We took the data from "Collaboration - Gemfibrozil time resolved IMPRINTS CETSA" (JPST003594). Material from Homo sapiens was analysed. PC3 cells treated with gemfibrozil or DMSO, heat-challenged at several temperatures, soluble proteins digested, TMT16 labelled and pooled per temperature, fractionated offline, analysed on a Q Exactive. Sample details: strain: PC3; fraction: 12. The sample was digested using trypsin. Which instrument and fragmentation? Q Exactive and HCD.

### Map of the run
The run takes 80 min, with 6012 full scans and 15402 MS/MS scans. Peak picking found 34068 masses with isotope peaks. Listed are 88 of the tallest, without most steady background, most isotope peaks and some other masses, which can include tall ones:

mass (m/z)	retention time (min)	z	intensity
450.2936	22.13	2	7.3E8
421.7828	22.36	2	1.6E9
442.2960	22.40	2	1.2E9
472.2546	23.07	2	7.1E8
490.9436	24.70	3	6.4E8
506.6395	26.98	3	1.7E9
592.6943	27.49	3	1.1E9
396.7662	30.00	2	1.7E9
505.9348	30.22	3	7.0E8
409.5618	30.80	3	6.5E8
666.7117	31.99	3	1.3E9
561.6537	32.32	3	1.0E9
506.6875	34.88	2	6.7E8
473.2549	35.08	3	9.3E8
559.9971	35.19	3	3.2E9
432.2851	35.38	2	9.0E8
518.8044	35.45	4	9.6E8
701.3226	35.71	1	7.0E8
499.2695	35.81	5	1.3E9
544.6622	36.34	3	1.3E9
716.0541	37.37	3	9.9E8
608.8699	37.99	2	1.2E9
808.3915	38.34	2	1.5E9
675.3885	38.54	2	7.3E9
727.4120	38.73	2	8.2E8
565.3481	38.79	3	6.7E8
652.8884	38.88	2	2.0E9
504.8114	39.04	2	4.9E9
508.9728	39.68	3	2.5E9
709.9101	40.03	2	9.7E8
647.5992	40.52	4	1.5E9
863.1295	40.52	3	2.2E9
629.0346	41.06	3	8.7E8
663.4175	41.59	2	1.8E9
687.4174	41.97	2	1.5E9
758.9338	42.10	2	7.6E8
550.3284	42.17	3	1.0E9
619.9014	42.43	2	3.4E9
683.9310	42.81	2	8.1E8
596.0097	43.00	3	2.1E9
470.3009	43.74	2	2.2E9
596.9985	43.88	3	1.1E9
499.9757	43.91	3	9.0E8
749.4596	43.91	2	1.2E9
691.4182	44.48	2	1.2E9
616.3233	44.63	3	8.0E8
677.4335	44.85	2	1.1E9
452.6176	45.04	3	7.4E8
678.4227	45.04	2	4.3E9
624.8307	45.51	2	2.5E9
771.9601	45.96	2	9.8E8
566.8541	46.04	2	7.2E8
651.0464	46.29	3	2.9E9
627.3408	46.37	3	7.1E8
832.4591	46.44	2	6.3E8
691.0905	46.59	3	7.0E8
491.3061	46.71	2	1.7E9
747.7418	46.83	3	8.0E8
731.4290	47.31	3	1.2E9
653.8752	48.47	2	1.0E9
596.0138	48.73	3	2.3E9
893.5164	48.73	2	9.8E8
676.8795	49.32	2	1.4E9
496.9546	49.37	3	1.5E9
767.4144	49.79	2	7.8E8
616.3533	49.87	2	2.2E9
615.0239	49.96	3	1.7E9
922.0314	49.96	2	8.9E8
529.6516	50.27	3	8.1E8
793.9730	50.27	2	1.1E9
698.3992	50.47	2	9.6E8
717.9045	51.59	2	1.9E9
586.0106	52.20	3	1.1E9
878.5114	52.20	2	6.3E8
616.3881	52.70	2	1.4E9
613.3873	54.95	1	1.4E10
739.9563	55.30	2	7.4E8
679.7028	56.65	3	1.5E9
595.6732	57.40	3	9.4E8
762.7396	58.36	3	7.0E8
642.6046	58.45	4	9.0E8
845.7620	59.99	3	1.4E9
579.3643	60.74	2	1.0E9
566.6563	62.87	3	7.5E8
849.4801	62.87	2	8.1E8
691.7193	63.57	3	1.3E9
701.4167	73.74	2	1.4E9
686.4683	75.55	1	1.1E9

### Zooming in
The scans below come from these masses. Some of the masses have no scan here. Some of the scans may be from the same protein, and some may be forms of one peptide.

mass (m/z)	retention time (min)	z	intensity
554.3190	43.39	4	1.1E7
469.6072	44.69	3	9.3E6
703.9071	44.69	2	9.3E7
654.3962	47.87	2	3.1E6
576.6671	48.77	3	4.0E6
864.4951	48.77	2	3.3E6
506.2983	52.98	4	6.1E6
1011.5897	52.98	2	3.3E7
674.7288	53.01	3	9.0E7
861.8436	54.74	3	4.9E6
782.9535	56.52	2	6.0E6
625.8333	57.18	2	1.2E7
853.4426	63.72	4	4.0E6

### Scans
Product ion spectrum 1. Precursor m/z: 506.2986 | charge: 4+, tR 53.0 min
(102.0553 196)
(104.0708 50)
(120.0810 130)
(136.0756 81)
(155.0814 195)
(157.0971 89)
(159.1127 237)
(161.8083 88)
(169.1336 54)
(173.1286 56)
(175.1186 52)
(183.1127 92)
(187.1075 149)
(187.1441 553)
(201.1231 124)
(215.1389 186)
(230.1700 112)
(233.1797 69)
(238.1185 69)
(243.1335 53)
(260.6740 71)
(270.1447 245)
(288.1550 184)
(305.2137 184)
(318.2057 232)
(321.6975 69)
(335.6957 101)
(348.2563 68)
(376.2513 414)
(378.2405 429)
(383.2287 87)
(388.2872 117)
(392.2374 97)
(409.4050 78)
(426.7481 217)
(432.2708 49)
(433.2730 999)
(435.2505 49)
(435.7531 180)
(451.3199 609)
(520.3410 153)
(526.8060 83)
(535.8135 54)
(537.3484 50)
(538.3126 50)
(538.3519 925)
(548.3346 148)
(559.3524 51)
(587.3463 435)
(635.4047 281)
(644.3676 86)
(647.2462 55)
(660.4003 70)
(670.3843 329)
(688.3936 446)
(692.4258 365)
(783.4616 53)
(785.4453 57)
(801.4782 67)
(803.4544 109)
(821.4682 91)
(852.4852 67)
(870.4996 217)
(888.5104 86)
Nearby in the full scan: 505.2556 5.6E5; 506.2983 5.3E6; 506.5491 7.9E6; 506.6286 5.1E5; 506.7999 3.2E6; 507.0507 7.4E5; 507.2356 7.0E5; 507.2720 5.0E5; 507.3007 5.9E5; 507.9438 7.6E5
ID: [+304.2071]-AGPGTLSVTIEGPSK[+304.2071], firm, 99%
Fragment annotation: E immonium at 102.0553; int(GP) at 155.0814; int(SV-CO) at 159.1127; int(LS-CO) at 173.1286; int(LS-H2O) at 183.1127; int(SV) at 187.1075; int(TL-CO) at 187.1441; int(LS) at 201.1231; int(TL) at 215.1389; int(IE) at 243.1335; y2-H2O^2 at 260.6740; int(SVT-H2O) at 270.1447; int(SVT) at 288.1550; cleaved tag at 305.2137; y3^2 at 318.2057; a1 at 348.2563; b1 at 376.2513; b2 at 433.2730; y1 at 451.3199; y2-H2O at 520.3410; y2 at 538.3519; a4 at 559.3524; b4 at 587.3463; y3 at 635.4047; a5 at 660.4003; b5-H2O at 670.3843; b5 at 688.3936; y4 at 692.4258; b6-H2O at 783.4616; b6 at 801.4782; y5-H2O at 803.4544; y5 at 821.4682; b7-H2O at 870.4996; b7 at 888.5104

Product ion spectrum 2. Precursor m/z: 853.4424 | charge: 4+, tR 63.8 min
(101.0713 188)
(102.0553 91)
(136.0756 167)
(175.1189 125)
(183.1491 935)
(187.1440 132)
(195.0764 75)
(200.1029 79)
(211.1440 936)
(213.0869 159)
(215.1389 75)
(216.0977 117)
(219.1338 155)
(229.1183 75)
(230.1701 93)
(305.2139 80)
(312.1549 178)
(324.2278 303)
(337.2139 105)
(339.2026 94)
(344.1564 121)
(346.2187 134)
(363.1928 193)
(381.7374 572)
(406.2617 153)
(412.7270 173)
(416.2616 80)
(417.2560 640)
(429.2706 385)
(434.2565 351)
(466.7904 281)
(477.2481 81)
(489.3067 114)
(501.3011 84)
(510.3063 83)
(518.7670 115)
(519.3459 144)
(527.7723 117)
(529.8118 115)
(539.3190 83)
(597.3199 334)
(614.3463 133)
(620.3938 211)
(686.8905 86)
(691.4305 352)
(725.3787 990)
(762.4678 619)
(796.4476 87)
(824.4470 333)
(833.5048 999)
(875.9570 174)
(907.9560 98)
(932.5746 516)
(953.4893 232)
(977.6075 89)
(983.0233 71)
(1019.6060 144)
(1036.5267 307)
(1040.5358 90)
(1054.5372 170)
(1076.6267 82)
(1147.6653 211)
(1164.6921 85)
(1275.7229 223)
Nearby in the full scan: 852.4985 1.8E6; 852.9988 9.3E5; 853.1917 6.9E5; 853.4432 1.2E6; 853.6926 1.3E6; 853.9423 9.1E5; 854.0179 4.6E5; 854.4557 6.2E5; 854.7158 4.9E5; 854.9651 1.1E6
ID: [+304.2071]-EYQVETIVDTLC[+57.0215]TNM[+15.9949]LSDK[+304.2071]EQLR via the M+1 peak, good, 90%
Fragment annotation: Q immonium at 101.0713; E immonium at 102.0553; Y immonium at 136.0756; y1 at 175.1189; cleaved tag at 305.2139; a1 at 406.2617; y3 at 416.2616; b1 at 434.2565; y5^2 at 489.3067; b2 at 597.3199; b3 at 725.3787; a4 at 796.4476; b4 at 824.4470; y12-CH4SO^2 at 875.9570; y12^2 at 907.9560; b5 at 953.4893; y5 at 977.6075; b6-H2O at 1036.5267; b6 at 1054.5372; y8-NH3 at 1275.7229

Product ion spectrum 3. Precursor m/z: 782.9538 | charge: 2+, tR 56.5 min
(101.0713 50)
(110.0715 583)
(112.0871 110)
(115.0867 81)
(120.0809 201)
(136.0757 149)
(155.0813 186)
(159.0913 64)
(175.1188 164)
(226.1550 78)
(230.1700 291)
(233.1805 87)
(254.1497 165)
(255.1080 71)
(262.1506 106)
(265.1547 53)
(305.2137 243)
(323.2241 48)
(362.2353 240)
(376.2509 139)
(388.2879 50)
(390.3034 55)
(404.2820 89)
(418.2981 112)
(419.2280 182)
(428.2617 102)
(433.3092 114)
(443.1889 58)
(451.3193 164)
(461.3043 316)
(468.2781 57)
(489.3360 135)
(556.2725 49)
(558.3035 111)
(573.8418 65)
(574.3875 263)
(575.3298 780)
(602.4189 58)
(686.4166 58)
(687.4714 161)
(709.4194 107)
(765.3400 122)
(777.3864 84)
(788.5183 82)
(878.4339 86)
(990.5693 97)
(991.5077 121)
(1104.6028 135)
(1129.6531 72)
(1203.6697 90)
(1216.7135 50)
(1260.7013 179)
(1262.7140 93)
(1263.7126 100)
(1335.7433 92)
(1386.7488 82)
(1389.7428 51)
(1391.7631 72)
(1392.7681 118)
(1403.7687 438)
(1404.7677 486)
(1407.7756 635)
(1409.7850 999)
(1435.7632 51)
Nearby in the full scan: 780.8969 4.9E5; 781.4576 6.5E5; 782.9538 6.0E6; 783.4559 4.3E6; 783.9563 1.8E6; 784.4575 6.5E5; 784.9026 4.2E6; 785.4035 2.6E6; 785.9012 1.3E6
ID: [+304.2071]-GVILTSDRPGVF, firm, 99%
Fragment annotation: R-NH3 immonium at 112.0871; F immonium at 120.0809; int(PGV) at 254.1497; y2 at 265.1547; cleaved tag at 305.2137; b1 at 362.2353; y4 at 419.2280; a2 at 433.3092; b2 at 461.3043; y5-NH3 at 558.3035; b8^2 at 573.8418; b3 at 574.3875; y5 at 575.3298; b4 at 687.4714; y7 at 777.3864; b5 at 788.5183; y8 at 878.4339; b7 at 990.5693; y10 at 1104.6028; b8-NH3 at 1129.6531; y11 at 1203.6697

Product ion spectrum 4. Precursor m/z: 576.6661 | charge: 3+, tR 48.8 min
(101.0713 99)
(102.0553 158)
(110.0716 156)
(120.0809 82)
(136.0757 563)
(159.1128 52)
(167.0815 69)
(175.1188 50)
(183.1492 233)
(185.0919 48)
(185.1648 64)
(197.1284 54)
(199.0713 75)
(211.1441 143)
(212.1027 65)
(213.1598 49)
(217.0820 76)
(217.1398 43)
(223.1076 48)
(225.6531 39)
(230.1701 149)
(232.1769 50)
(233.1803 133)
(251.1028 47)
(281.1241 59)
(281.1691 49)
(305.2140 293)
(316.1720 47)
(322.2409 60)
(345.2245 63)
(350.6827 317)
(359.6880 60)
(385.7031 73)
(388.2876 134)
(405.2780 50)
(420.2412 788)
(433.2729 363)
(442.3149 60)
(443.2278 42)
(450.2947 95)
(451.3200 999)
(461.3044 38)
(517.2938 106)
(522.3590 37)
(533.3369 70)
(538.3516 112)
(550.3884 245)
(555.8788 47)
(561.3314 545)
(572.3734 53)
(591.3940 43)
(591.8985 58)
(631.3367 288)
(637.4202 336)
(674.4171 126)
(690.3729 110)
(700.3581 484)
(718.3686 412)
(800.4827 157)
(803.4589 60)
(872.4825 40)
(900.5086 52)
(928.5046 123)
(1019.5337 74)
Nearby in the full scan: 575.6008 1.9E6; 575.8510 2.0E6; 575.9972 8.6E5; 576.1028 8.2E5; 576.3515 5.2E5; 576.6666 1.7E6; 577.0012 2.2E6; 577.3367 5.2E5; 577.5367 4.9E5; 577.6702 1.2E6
ID: [+304.2071]-DPNSPLYSVK[+304.2071], firm, 99%
Fragment annotation: Y immonium at 136.0757; int(SP-H2O) at 167.0815; int(PL-CO) at 183.1492; int(SP) at 185.0919; int(PL) at 211.1441; int(PN) at 212.1027; int(YS-CO) at 223.1076; int(YS) at 251.1028; cleaved tag at 305.2140; b1 at 420.2412; y1 at 451.3200; b2 at 517.2938; y2 at 550.3884; b3 at 631.3367; y3 at 637.4202; a4 at 690.3729; b4-H2O at 700.3581; b4 at 718.3686; y4 at 800.4827; a6 at 900.5086; b6 at 928.5046

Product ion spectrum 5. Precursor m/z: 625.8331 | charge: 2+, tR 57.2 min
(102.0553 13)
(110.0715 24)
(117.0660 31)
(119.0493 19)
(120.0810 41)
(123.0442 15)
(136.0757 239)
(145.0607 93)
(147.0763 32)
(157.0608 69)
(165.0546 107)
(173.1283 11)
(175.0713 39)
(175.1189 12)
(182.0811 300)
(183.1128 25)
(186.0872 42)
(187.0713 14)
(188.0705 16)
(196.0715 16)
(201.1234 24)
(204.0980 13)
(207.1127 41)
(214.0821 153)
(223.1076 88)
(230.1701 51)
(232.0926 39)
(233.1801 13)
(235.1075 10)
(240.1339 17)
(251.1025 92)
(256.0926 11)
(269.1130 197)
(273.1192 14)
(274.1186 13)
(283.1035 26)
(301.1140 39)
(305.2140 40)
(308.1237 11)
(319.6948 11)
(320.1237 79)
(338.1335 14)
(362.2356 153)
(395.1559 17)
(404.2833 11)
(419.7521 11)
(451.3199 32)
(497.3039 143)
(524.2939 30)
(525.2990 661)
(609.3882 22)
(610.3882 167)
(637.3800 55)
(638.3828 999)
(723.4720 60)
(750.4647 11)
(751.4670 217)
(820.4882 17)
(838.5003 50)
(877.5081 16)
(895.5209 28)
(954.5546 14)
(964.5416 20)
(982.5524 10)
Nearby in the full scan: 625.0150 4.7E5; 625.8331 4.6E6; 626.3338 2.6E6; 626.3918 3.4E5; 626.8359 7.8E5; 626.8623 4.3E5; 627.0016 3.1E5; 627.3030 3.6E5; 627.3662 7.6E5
ID: [+304.2071]-GYLISGSSY, firm, 99%
Fragment annotation: int(SG-CO) at 117.0660; Y immonium at 136.0757; int(SG) at 145.0607; int(SS-CO) at 147.0763; int(SS-H2O) at 157.0608; int(IS-CO) at 173.1283; int(SS) at 175.0713; y1 at 182.0811; int(IS-H2O) at 183.1128; int(IS) at 201.1234; int(SGS-H2O) at 214.0821; int(SGS) at 232.0926; y2-H2O at 251.1025; y2 at 269.1130; cleaved tag at 305.2140; y3-H2O at 338.1335; b1 at 362.2356; y4-H2O at 395.1559; a2 at 497.3039; b2 at 525.2990; a3 at 610.3882; b3 at 638.3828; a4 at 723.4720; b4 at 751.4670; b5-H2O at 820.4882; b5 at 838.5003; b6-H2O at 877.5081; b6 at 895.5209; a7 at 954.5546; b7-H2O at 964.5416; b7 at 982.5524

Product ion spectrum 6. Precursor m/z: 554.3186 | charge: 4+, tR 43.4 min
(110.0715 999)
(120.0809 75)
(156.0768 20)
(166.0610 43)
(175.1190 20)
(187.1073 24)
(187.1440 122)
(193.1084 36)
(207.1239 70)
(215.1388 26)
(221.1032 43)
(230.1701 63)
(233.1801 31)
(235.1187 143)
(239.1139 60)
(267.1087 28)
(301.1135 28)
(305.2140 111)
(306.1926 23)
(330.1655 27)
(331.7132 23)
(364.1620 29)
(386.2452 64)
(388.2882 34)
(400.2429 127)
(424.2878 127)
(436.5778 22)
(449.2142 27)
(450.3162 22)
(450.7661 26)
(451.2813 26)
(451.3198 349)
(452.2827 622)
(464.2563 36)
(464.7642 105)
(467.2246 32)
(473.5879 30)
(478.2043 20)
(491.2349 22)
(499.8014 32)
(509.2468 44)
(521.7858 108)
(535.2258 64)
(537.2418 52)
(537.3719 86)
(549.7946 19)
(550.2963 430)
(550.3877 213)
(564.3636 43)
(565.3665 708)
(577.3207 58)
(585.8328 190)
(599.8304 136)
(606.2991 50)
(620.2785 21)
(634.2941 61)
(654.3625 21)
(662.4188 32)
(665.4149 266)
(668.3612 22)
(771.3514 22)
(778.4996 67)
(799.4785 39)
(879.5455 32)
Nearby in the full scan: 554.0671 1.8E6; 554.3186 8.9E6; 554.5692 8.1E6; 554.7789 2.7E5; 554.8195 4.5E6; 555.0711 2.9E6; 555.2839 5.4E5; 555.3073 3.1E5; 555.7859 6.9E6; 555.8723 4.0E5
ID: [+304.2071]-FIPHENGVHTIDVK[+304.2071], firm, 99%
Fragment annotation: H immonium at 110.0715; F immonium at 120.0809; int(TI-CO) at 187.1440; int(PH-CO) at 207.1239; int(TI) at 215.1388; int(HT-H2O) at 221.1032; int(PH) at 235.1187; int(HT) at 239.1139; int(HE) at 267.1087; int(ENG) at 301.1135; cleaved tag at 305.2140; int(TID) at 330.1655; int(PHE) at 364.1620; b4^2 at 400.2429; a1 at 424.2878; y1 at 451.3198; b1 at 452.2827; b5^2 at 464.7642; int(HTID) at 467.2246; int(PHEN) at 478.2043; y6-H2O^2 at 499.8014; b6^2 at 521.7858; int(PHENG) at 535.2258; a2 at 537.3719; b7^2 at 550.2963; y2 at 550.3877; b2 at 565.3665; b8^2 at 599.8304; int(PHENGV) at 634.2941; b3 at 662.4188; y3 at 665.4149; b9^2 at 668.3612; y4 at 778.4996; b4 at 799.4785; y5 at 879.5455

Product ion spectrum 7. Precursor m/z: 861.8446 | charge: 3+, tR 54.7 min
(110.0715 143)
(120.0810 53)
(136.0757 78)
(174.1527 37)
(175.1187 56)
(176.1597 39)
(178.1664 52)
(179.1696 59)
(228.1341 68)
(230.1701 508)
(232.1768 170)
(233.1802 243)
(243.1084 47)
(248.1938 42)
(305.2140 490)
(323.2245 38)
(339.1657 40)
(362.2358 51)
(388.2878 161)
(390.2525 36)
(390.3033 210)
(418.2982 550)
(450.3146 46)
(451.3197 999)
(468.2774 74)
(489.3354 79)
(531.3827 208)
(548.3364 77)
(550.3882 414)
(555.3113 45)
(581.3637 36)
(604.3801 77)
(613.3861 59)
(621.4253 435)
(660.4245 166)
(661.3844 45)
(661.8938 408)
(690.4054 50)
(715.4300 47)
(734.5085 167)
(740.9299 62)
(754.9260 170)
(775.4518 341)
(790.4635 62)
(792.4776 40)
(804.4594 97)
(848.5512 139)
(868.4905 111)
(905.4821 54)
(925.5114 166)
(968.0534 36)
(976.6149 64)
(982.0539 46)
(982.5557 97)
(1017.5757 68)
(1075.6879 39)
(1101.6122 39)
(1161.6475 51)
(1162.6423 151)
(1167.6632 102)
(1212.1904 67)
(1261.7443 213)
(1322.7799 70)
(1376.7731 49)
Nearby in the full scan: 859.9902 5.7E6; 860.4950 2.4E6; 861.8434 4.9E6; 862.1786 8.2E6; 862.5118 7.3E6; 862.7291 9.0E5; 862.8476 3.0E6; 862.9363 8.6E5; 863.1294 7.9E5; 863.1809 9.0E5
ID: [+304.2071]-LLEDK[+304.2071]N[+0.9840]GEVQNLAVK[+304.2071], firm, 99%
Fragment annotation: int(VQ) at 228.1341; int(QN) at 243.1084; cleaved tag at 305.2140; a1 at 390.3033; b1 at 418.2982; y1 at 451.3197; b2 at 531.3827; int(DK[+304.2071]) at 548.3364; y2 at 550.3882; b5^2 at 604.3801; y3 at 621.4253; b3 at 660.4245; b6^2 at 661.8938; b7^2 at 690.4054; y4 at 734.5085; b8^2 at 754.9260; b4 at 775.4518; int(LEDK[+304.2071]) at 790.4635; b9^2 at 804.4594; y5 at 848.5512; b10^2 at 868.4905; b11^2 at 925.5114; y6 at 976.6149; b12^2 at 982.0539; b12^2 iso1 at 982.5557; b13^2 at 1017.5757; y7 at 1075.6879; y9 at 1261.7443; b6 at 1322.7799; y10 at 1376.7731

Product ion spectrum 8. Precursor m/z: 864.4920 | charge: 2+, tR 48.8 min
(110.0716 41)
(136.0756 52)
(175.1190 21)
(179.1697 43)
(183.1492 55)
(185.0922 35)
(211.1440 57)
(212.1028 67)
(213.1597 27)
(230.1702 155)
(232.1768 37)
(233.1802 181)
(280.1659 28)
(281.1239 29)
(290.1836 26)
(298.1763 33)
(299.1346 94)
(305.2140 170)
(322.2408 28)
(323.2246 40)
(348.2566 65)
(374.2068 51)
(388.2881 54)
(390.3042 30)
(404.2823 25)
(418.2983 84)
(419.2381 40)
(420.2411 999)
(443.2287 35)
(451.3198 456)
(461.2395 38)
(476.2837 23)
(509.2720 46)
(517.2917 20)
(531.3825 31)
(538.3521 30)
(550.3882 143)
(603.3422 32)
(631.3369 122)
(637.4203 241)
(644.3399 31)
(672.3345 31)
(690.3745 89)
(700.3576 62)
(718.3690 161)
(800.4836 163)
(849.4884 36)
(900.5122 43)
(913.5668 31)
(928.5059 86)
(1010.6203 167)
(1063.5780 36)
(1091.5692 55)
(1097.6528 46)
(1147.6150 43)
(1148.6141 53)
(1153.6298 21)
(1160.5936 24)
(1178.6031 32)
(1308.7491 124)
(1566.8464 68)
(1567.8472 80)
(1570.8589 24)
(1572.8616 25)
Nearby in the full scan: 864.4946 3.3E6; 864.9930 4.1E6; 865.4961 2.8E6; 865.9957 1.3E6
The same neutral mass as scan 4, at another charge and at about the same time. Shared peaks include scan 4's b2, b3, b4, b6, y1, y2, y3 and y4.
ID: [+304.2071]-DPNSPLYSVK[+304.2071], firm, 99%
Fragment annotation: Y immonium at 136.0756; int(PL-CO) at 183.1492; int(SP) at 185.0922; int(PL) at 211.1440; int(PN) at 212.1028; int(SPL-H2O) at 280.1659; int(PNS-H2O) at 281.1239; int(SPL) at 298.1763; int(PNS) at 299.1346; cleaved tag at 305.2140; int(PLY) at 374.2068; b1 at 420.2411; y1 at 451.3198; int(SPLY) at 461.2395; int(PNSPL) at 509.2720; b2 at 517.2917; y2 at 550.3882; a3 at 603.3422; b3 at 631.3369; y3 at 637.4203; int(PNSPLY) at 672.3345; a4 at 690.3745; b4-H2O at 700.3576; b4 at 718.3690; y4 at 800.4836; a6 at 900.5122; y5 at 913.5668; b6 at 928.5059; y6 at 1010.6203; a7 at 1063.5780; b7 at 1091.5692; y7 at 1097.6528; b8-H2O at 1160.5936; b8 at 1178.6031; y9 at 1308.7491

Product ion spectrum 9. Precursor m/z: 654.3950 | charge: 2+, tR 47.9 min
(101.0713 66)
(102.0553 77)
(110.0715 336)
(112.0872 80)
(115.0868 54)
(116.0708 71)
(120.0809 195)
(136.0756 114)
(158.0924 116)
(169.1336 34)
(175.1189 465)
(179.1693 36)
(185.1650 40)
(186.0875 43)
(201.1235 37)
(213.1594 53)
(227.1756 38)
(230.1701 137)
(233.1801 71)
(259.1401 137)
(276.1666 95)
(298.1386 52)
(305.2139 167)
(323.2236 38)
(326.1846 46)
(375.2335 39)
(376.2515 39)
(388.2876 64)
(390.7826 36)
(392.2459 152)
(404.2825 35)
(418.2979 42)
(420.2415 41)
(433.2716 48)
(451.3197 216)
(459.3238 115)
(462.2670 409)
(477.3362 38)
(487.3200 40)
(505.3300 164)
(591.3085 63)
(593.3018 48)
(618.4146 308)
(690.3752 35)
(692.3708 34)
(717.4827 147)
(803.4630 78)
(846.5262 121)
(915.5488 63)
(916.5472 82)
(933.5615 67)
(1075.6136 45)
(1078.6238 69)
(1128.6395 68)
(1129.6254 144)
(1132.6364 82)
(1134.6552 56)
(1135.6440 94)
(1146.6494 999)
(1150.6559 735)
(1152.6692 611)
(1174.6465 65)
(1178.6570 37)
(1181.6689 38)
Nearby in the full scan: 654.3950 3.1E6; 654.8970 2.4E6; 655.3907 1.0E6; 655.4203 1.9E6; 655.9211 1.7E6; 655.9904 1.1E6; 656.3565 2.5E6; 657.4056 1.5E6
ID: [+304.2071]-SILVESVTR, firm, 99%
Fragment annotation: E immonium at 102.0553; R-NH3 immonium at 112.0872; y1-NH3 at 158.0924; y1 at 175.1189; y2-NH3 at 259.1401; y2 at 276.1666; cleaved tag at 305.2139; y3 at 375.2335; b1 at 392.2459; y4 at 462.2670; a2 at 477.3362; b2-H2O at 487.3200; b2 at 505.3300; y5 at 591.3085; b3 at 618.4146; y6 at 690.3752; b4 at 717.4827; y7 at 803.4630; b5 at 846.5262; b6-H2O at 915.5488; y8 at 916.5472; b6 at 933.5615

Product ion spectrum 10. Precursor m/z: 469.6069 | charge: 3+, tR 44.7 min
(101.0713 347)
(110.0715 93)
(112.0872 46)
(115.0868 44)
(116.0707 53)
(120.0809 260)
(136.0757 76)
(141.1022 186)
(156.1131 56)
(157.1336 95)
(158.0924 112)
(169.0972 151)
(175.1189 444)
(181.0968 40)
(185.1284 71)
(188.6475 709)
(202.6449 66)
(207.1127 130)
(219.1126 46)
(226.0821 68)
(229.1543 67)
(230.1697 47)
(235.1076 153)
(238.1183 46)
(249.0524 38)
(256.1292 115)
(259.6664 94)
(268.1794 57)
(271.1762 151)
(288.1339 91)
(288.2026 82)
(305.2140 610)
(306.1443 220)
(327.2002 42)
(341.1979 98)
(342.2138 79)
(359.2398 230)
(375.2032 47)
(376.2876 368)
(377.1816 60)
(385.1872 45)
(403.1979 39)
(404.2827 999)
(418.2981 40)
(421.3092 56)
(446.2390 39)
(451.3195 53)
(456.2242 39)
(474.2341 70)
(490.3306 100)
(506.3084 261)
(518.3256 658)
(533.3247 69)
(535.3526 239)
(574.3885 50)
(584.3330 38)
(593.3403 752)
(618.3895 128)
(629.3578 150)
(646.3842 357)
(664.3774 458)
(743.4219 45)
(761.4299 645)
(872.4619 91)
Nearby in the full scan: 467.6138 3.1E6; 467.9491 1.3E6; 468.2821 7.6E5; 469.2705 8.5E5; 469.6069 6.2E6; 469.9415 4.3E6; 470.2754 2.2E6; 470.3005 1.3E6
ID: [+304.2071]-VNQPASFAIR, firm, 99%
Fragment annotation: Q immonium at 101.0713; R-NH3 immonium at 112.0872; F immonium at 120.0809; int(PA-CO) at 141.1022; int(AI-CO) at 157.1336; y1-NH3 at 158.0924; int(PA) at 169.0972; y1 at 175.1189; int(AI) at 185.1284; int(SF-CO) at 207.1127; int(FA) at 219.1126; int(SF) at 235.1076; int(PAS-H2O) at 238.1183; int(PAS) at 256.1292; y2-NH3 at 271.1762; int(ASF-H2O) at 288.1339; y2 at 288.2026; cleaved tag at 305.2140; int(ASF) at 306.1443; y3-NH3 at 342.2138; y3 at 359.2398; a1 at 376.2876; int(ASFA) at 377.1816; int(PASF) at 403.1979; b1 at 404.2827; int(PASFA) at 474.2341; a2 at 490.3306; y4 at 506.3084; b2 at 518.3256; y5 at 593.3403; a3 at 618.3895; b3-NH3 at 629.3578; b3 at 646.3842; y6 at 664.3774; y7-H2O at 743.4219; y7 at 761.4299; y8-NH3 at 872.4619

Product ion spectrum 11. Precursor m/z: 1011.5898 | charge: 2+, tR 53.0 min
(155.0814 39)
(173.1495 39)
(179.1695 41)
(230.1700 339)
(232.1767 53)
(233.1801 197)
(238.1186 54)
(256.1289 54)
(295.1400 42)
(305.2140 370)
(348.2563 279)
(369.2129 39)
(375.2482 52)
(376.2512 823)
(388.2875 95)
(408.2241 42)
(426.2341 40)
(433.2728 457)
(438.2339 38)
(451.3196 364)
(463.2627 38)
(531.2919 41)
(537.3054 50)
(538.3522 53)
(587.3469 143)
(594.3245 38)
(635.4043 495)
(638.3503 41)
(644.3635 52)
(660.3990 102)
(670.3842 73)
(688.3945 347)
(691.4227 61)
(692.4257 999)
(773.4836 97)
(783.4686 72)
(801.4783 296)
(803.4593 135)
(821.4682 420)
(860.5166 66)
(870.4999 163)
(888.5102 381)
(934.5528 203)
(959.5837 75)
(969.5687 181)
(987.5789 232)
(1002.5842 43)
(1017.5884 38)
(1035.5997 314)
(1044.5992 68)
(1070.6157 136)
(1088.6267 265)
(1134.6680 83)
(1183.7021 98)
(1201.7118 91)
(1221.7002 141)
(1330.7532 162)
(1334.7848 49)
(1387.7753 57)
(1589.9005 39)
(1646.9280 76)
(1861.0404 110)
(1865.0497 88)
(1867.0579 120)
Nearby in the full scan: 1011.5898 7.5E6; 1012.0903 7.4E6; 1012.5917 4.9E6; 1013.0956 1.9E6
Same neutral mass as scan 1, in a different charge state and at about the same time. Recurring here: that scan's b5, b6, b7, y1, y2, y3, y4 and y5.
ID: [+304.2071]-AGPGTLSVTIEGPSK[+304.2071], firm, 99%
Fragment annotation: int(GP) at 155.0814; int(PGT-H2O) at 238.1186; int(PGT) at 256.1289; cleaved tag at 305.2140; a1 at 348.2563; int(PGTL) at 369.2129; b1 at 376.2512; b2 at 433.2728; y1 at 451.3196; y2 at 538.3522; b4 at 587.3469; y3 at 635.4043; a5 at 660.3990; b5-H2O at 670.3842; b5 at 688.3945; y4 at 692.4257; a6 at 773.4836; b6-H2O at 783.4686; b6 at 801.4783; y5-H2O at 803.4593; y5 at 821.4682; a7 at 860.5166; b7-H2O at 870.4999; b7 at 888.5102; y6 at 934.5528; a8 at 959.5837; b8-H2O at 969.5687; b8 at 987.5789; parent-H2O^2 at 1002.5842; y7-H2O at 1017.5884; y7 at 1035.5997; b9-H2O at 1070.6157; b9 at 1088.6267; y8 at 1134.6680; b10-H2O at 1183.7021; b10 at 1201.7118; y9 at 1221.7002; b11 at 1330.7532; y10 at 1334.7848; b12 at 1387.7753; y13 at 1589.9005; y14 at 1646.9280

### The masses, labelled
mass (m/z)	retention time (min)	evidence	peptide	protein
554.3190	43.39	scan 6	[+304.2071]-FIPHENGVHTIDVK[+304.2071]	FLNB
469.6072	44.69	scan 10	[+304.2071]-VNQPASFAIR	FLNB
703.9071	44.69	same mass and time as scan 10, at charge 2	[+304.2071]-VNQPASFAIR	FLNB
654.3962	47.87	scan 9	[+304.2071]-SILVESVTR	FLNB
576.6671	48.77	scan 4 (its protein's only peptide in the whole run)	[+304.2071]-DPNSPLYSVK[+304.2071]	DDX19A (or a close relative) (rests on one peptide)
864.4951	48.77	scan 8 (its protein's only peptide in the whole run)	[+304.2071]-DPNSPLYSVK[+304.2071]	DDX19A (or a close relative) (rests on one peptide)
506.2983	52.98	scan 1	[+304.2071]-AGPGTLSVTIEGPSK[+304.2071]	FLNB
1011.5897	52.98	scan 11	[+304.2071]-AGPGTLSVTIEGPSK[+304.2071]	FLNB
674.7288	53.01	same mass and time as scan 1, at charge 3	[+304.2071]-AGPGTLSVTIEGPSK[+304.2071]	FLNB
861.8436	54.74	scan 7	[+304.2071]-LLEDK[+304.2071]N[+0.9840]GEVQNLAVK[+304.2071]	CAND1 (or a close relative)
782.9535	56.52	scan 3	[+304.2071]-GVILTSDRPGVF	ECI1
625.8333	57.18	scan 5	[+304.2071]-GYLISGSSY	CAND1
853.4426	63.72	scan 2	[+304.2071]-EYQVETIVDTLC[+57.0215]TNM[+15.9949]LSDK[+304.2071]EQLR via the M+1 peak	CAND1

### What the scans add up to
- Scans 1, 6, 9, 10 and 11: 4 peptides of Filamin-B (FLNB, O75369). These scans cover residues 2302-2311, 2347-2360, 2412-2426 and 2487-2495 of its 2602 residues.
- Scans 2, 5 and 7: 3 peptides of Cullin-associated NEDD8-dissociated protein 1 (CAND1, Q86VP6). These scans cover residues 56-70, 81-103 and 972-980 of its 1230 residues. 1 of the peptides could also come from a close relative.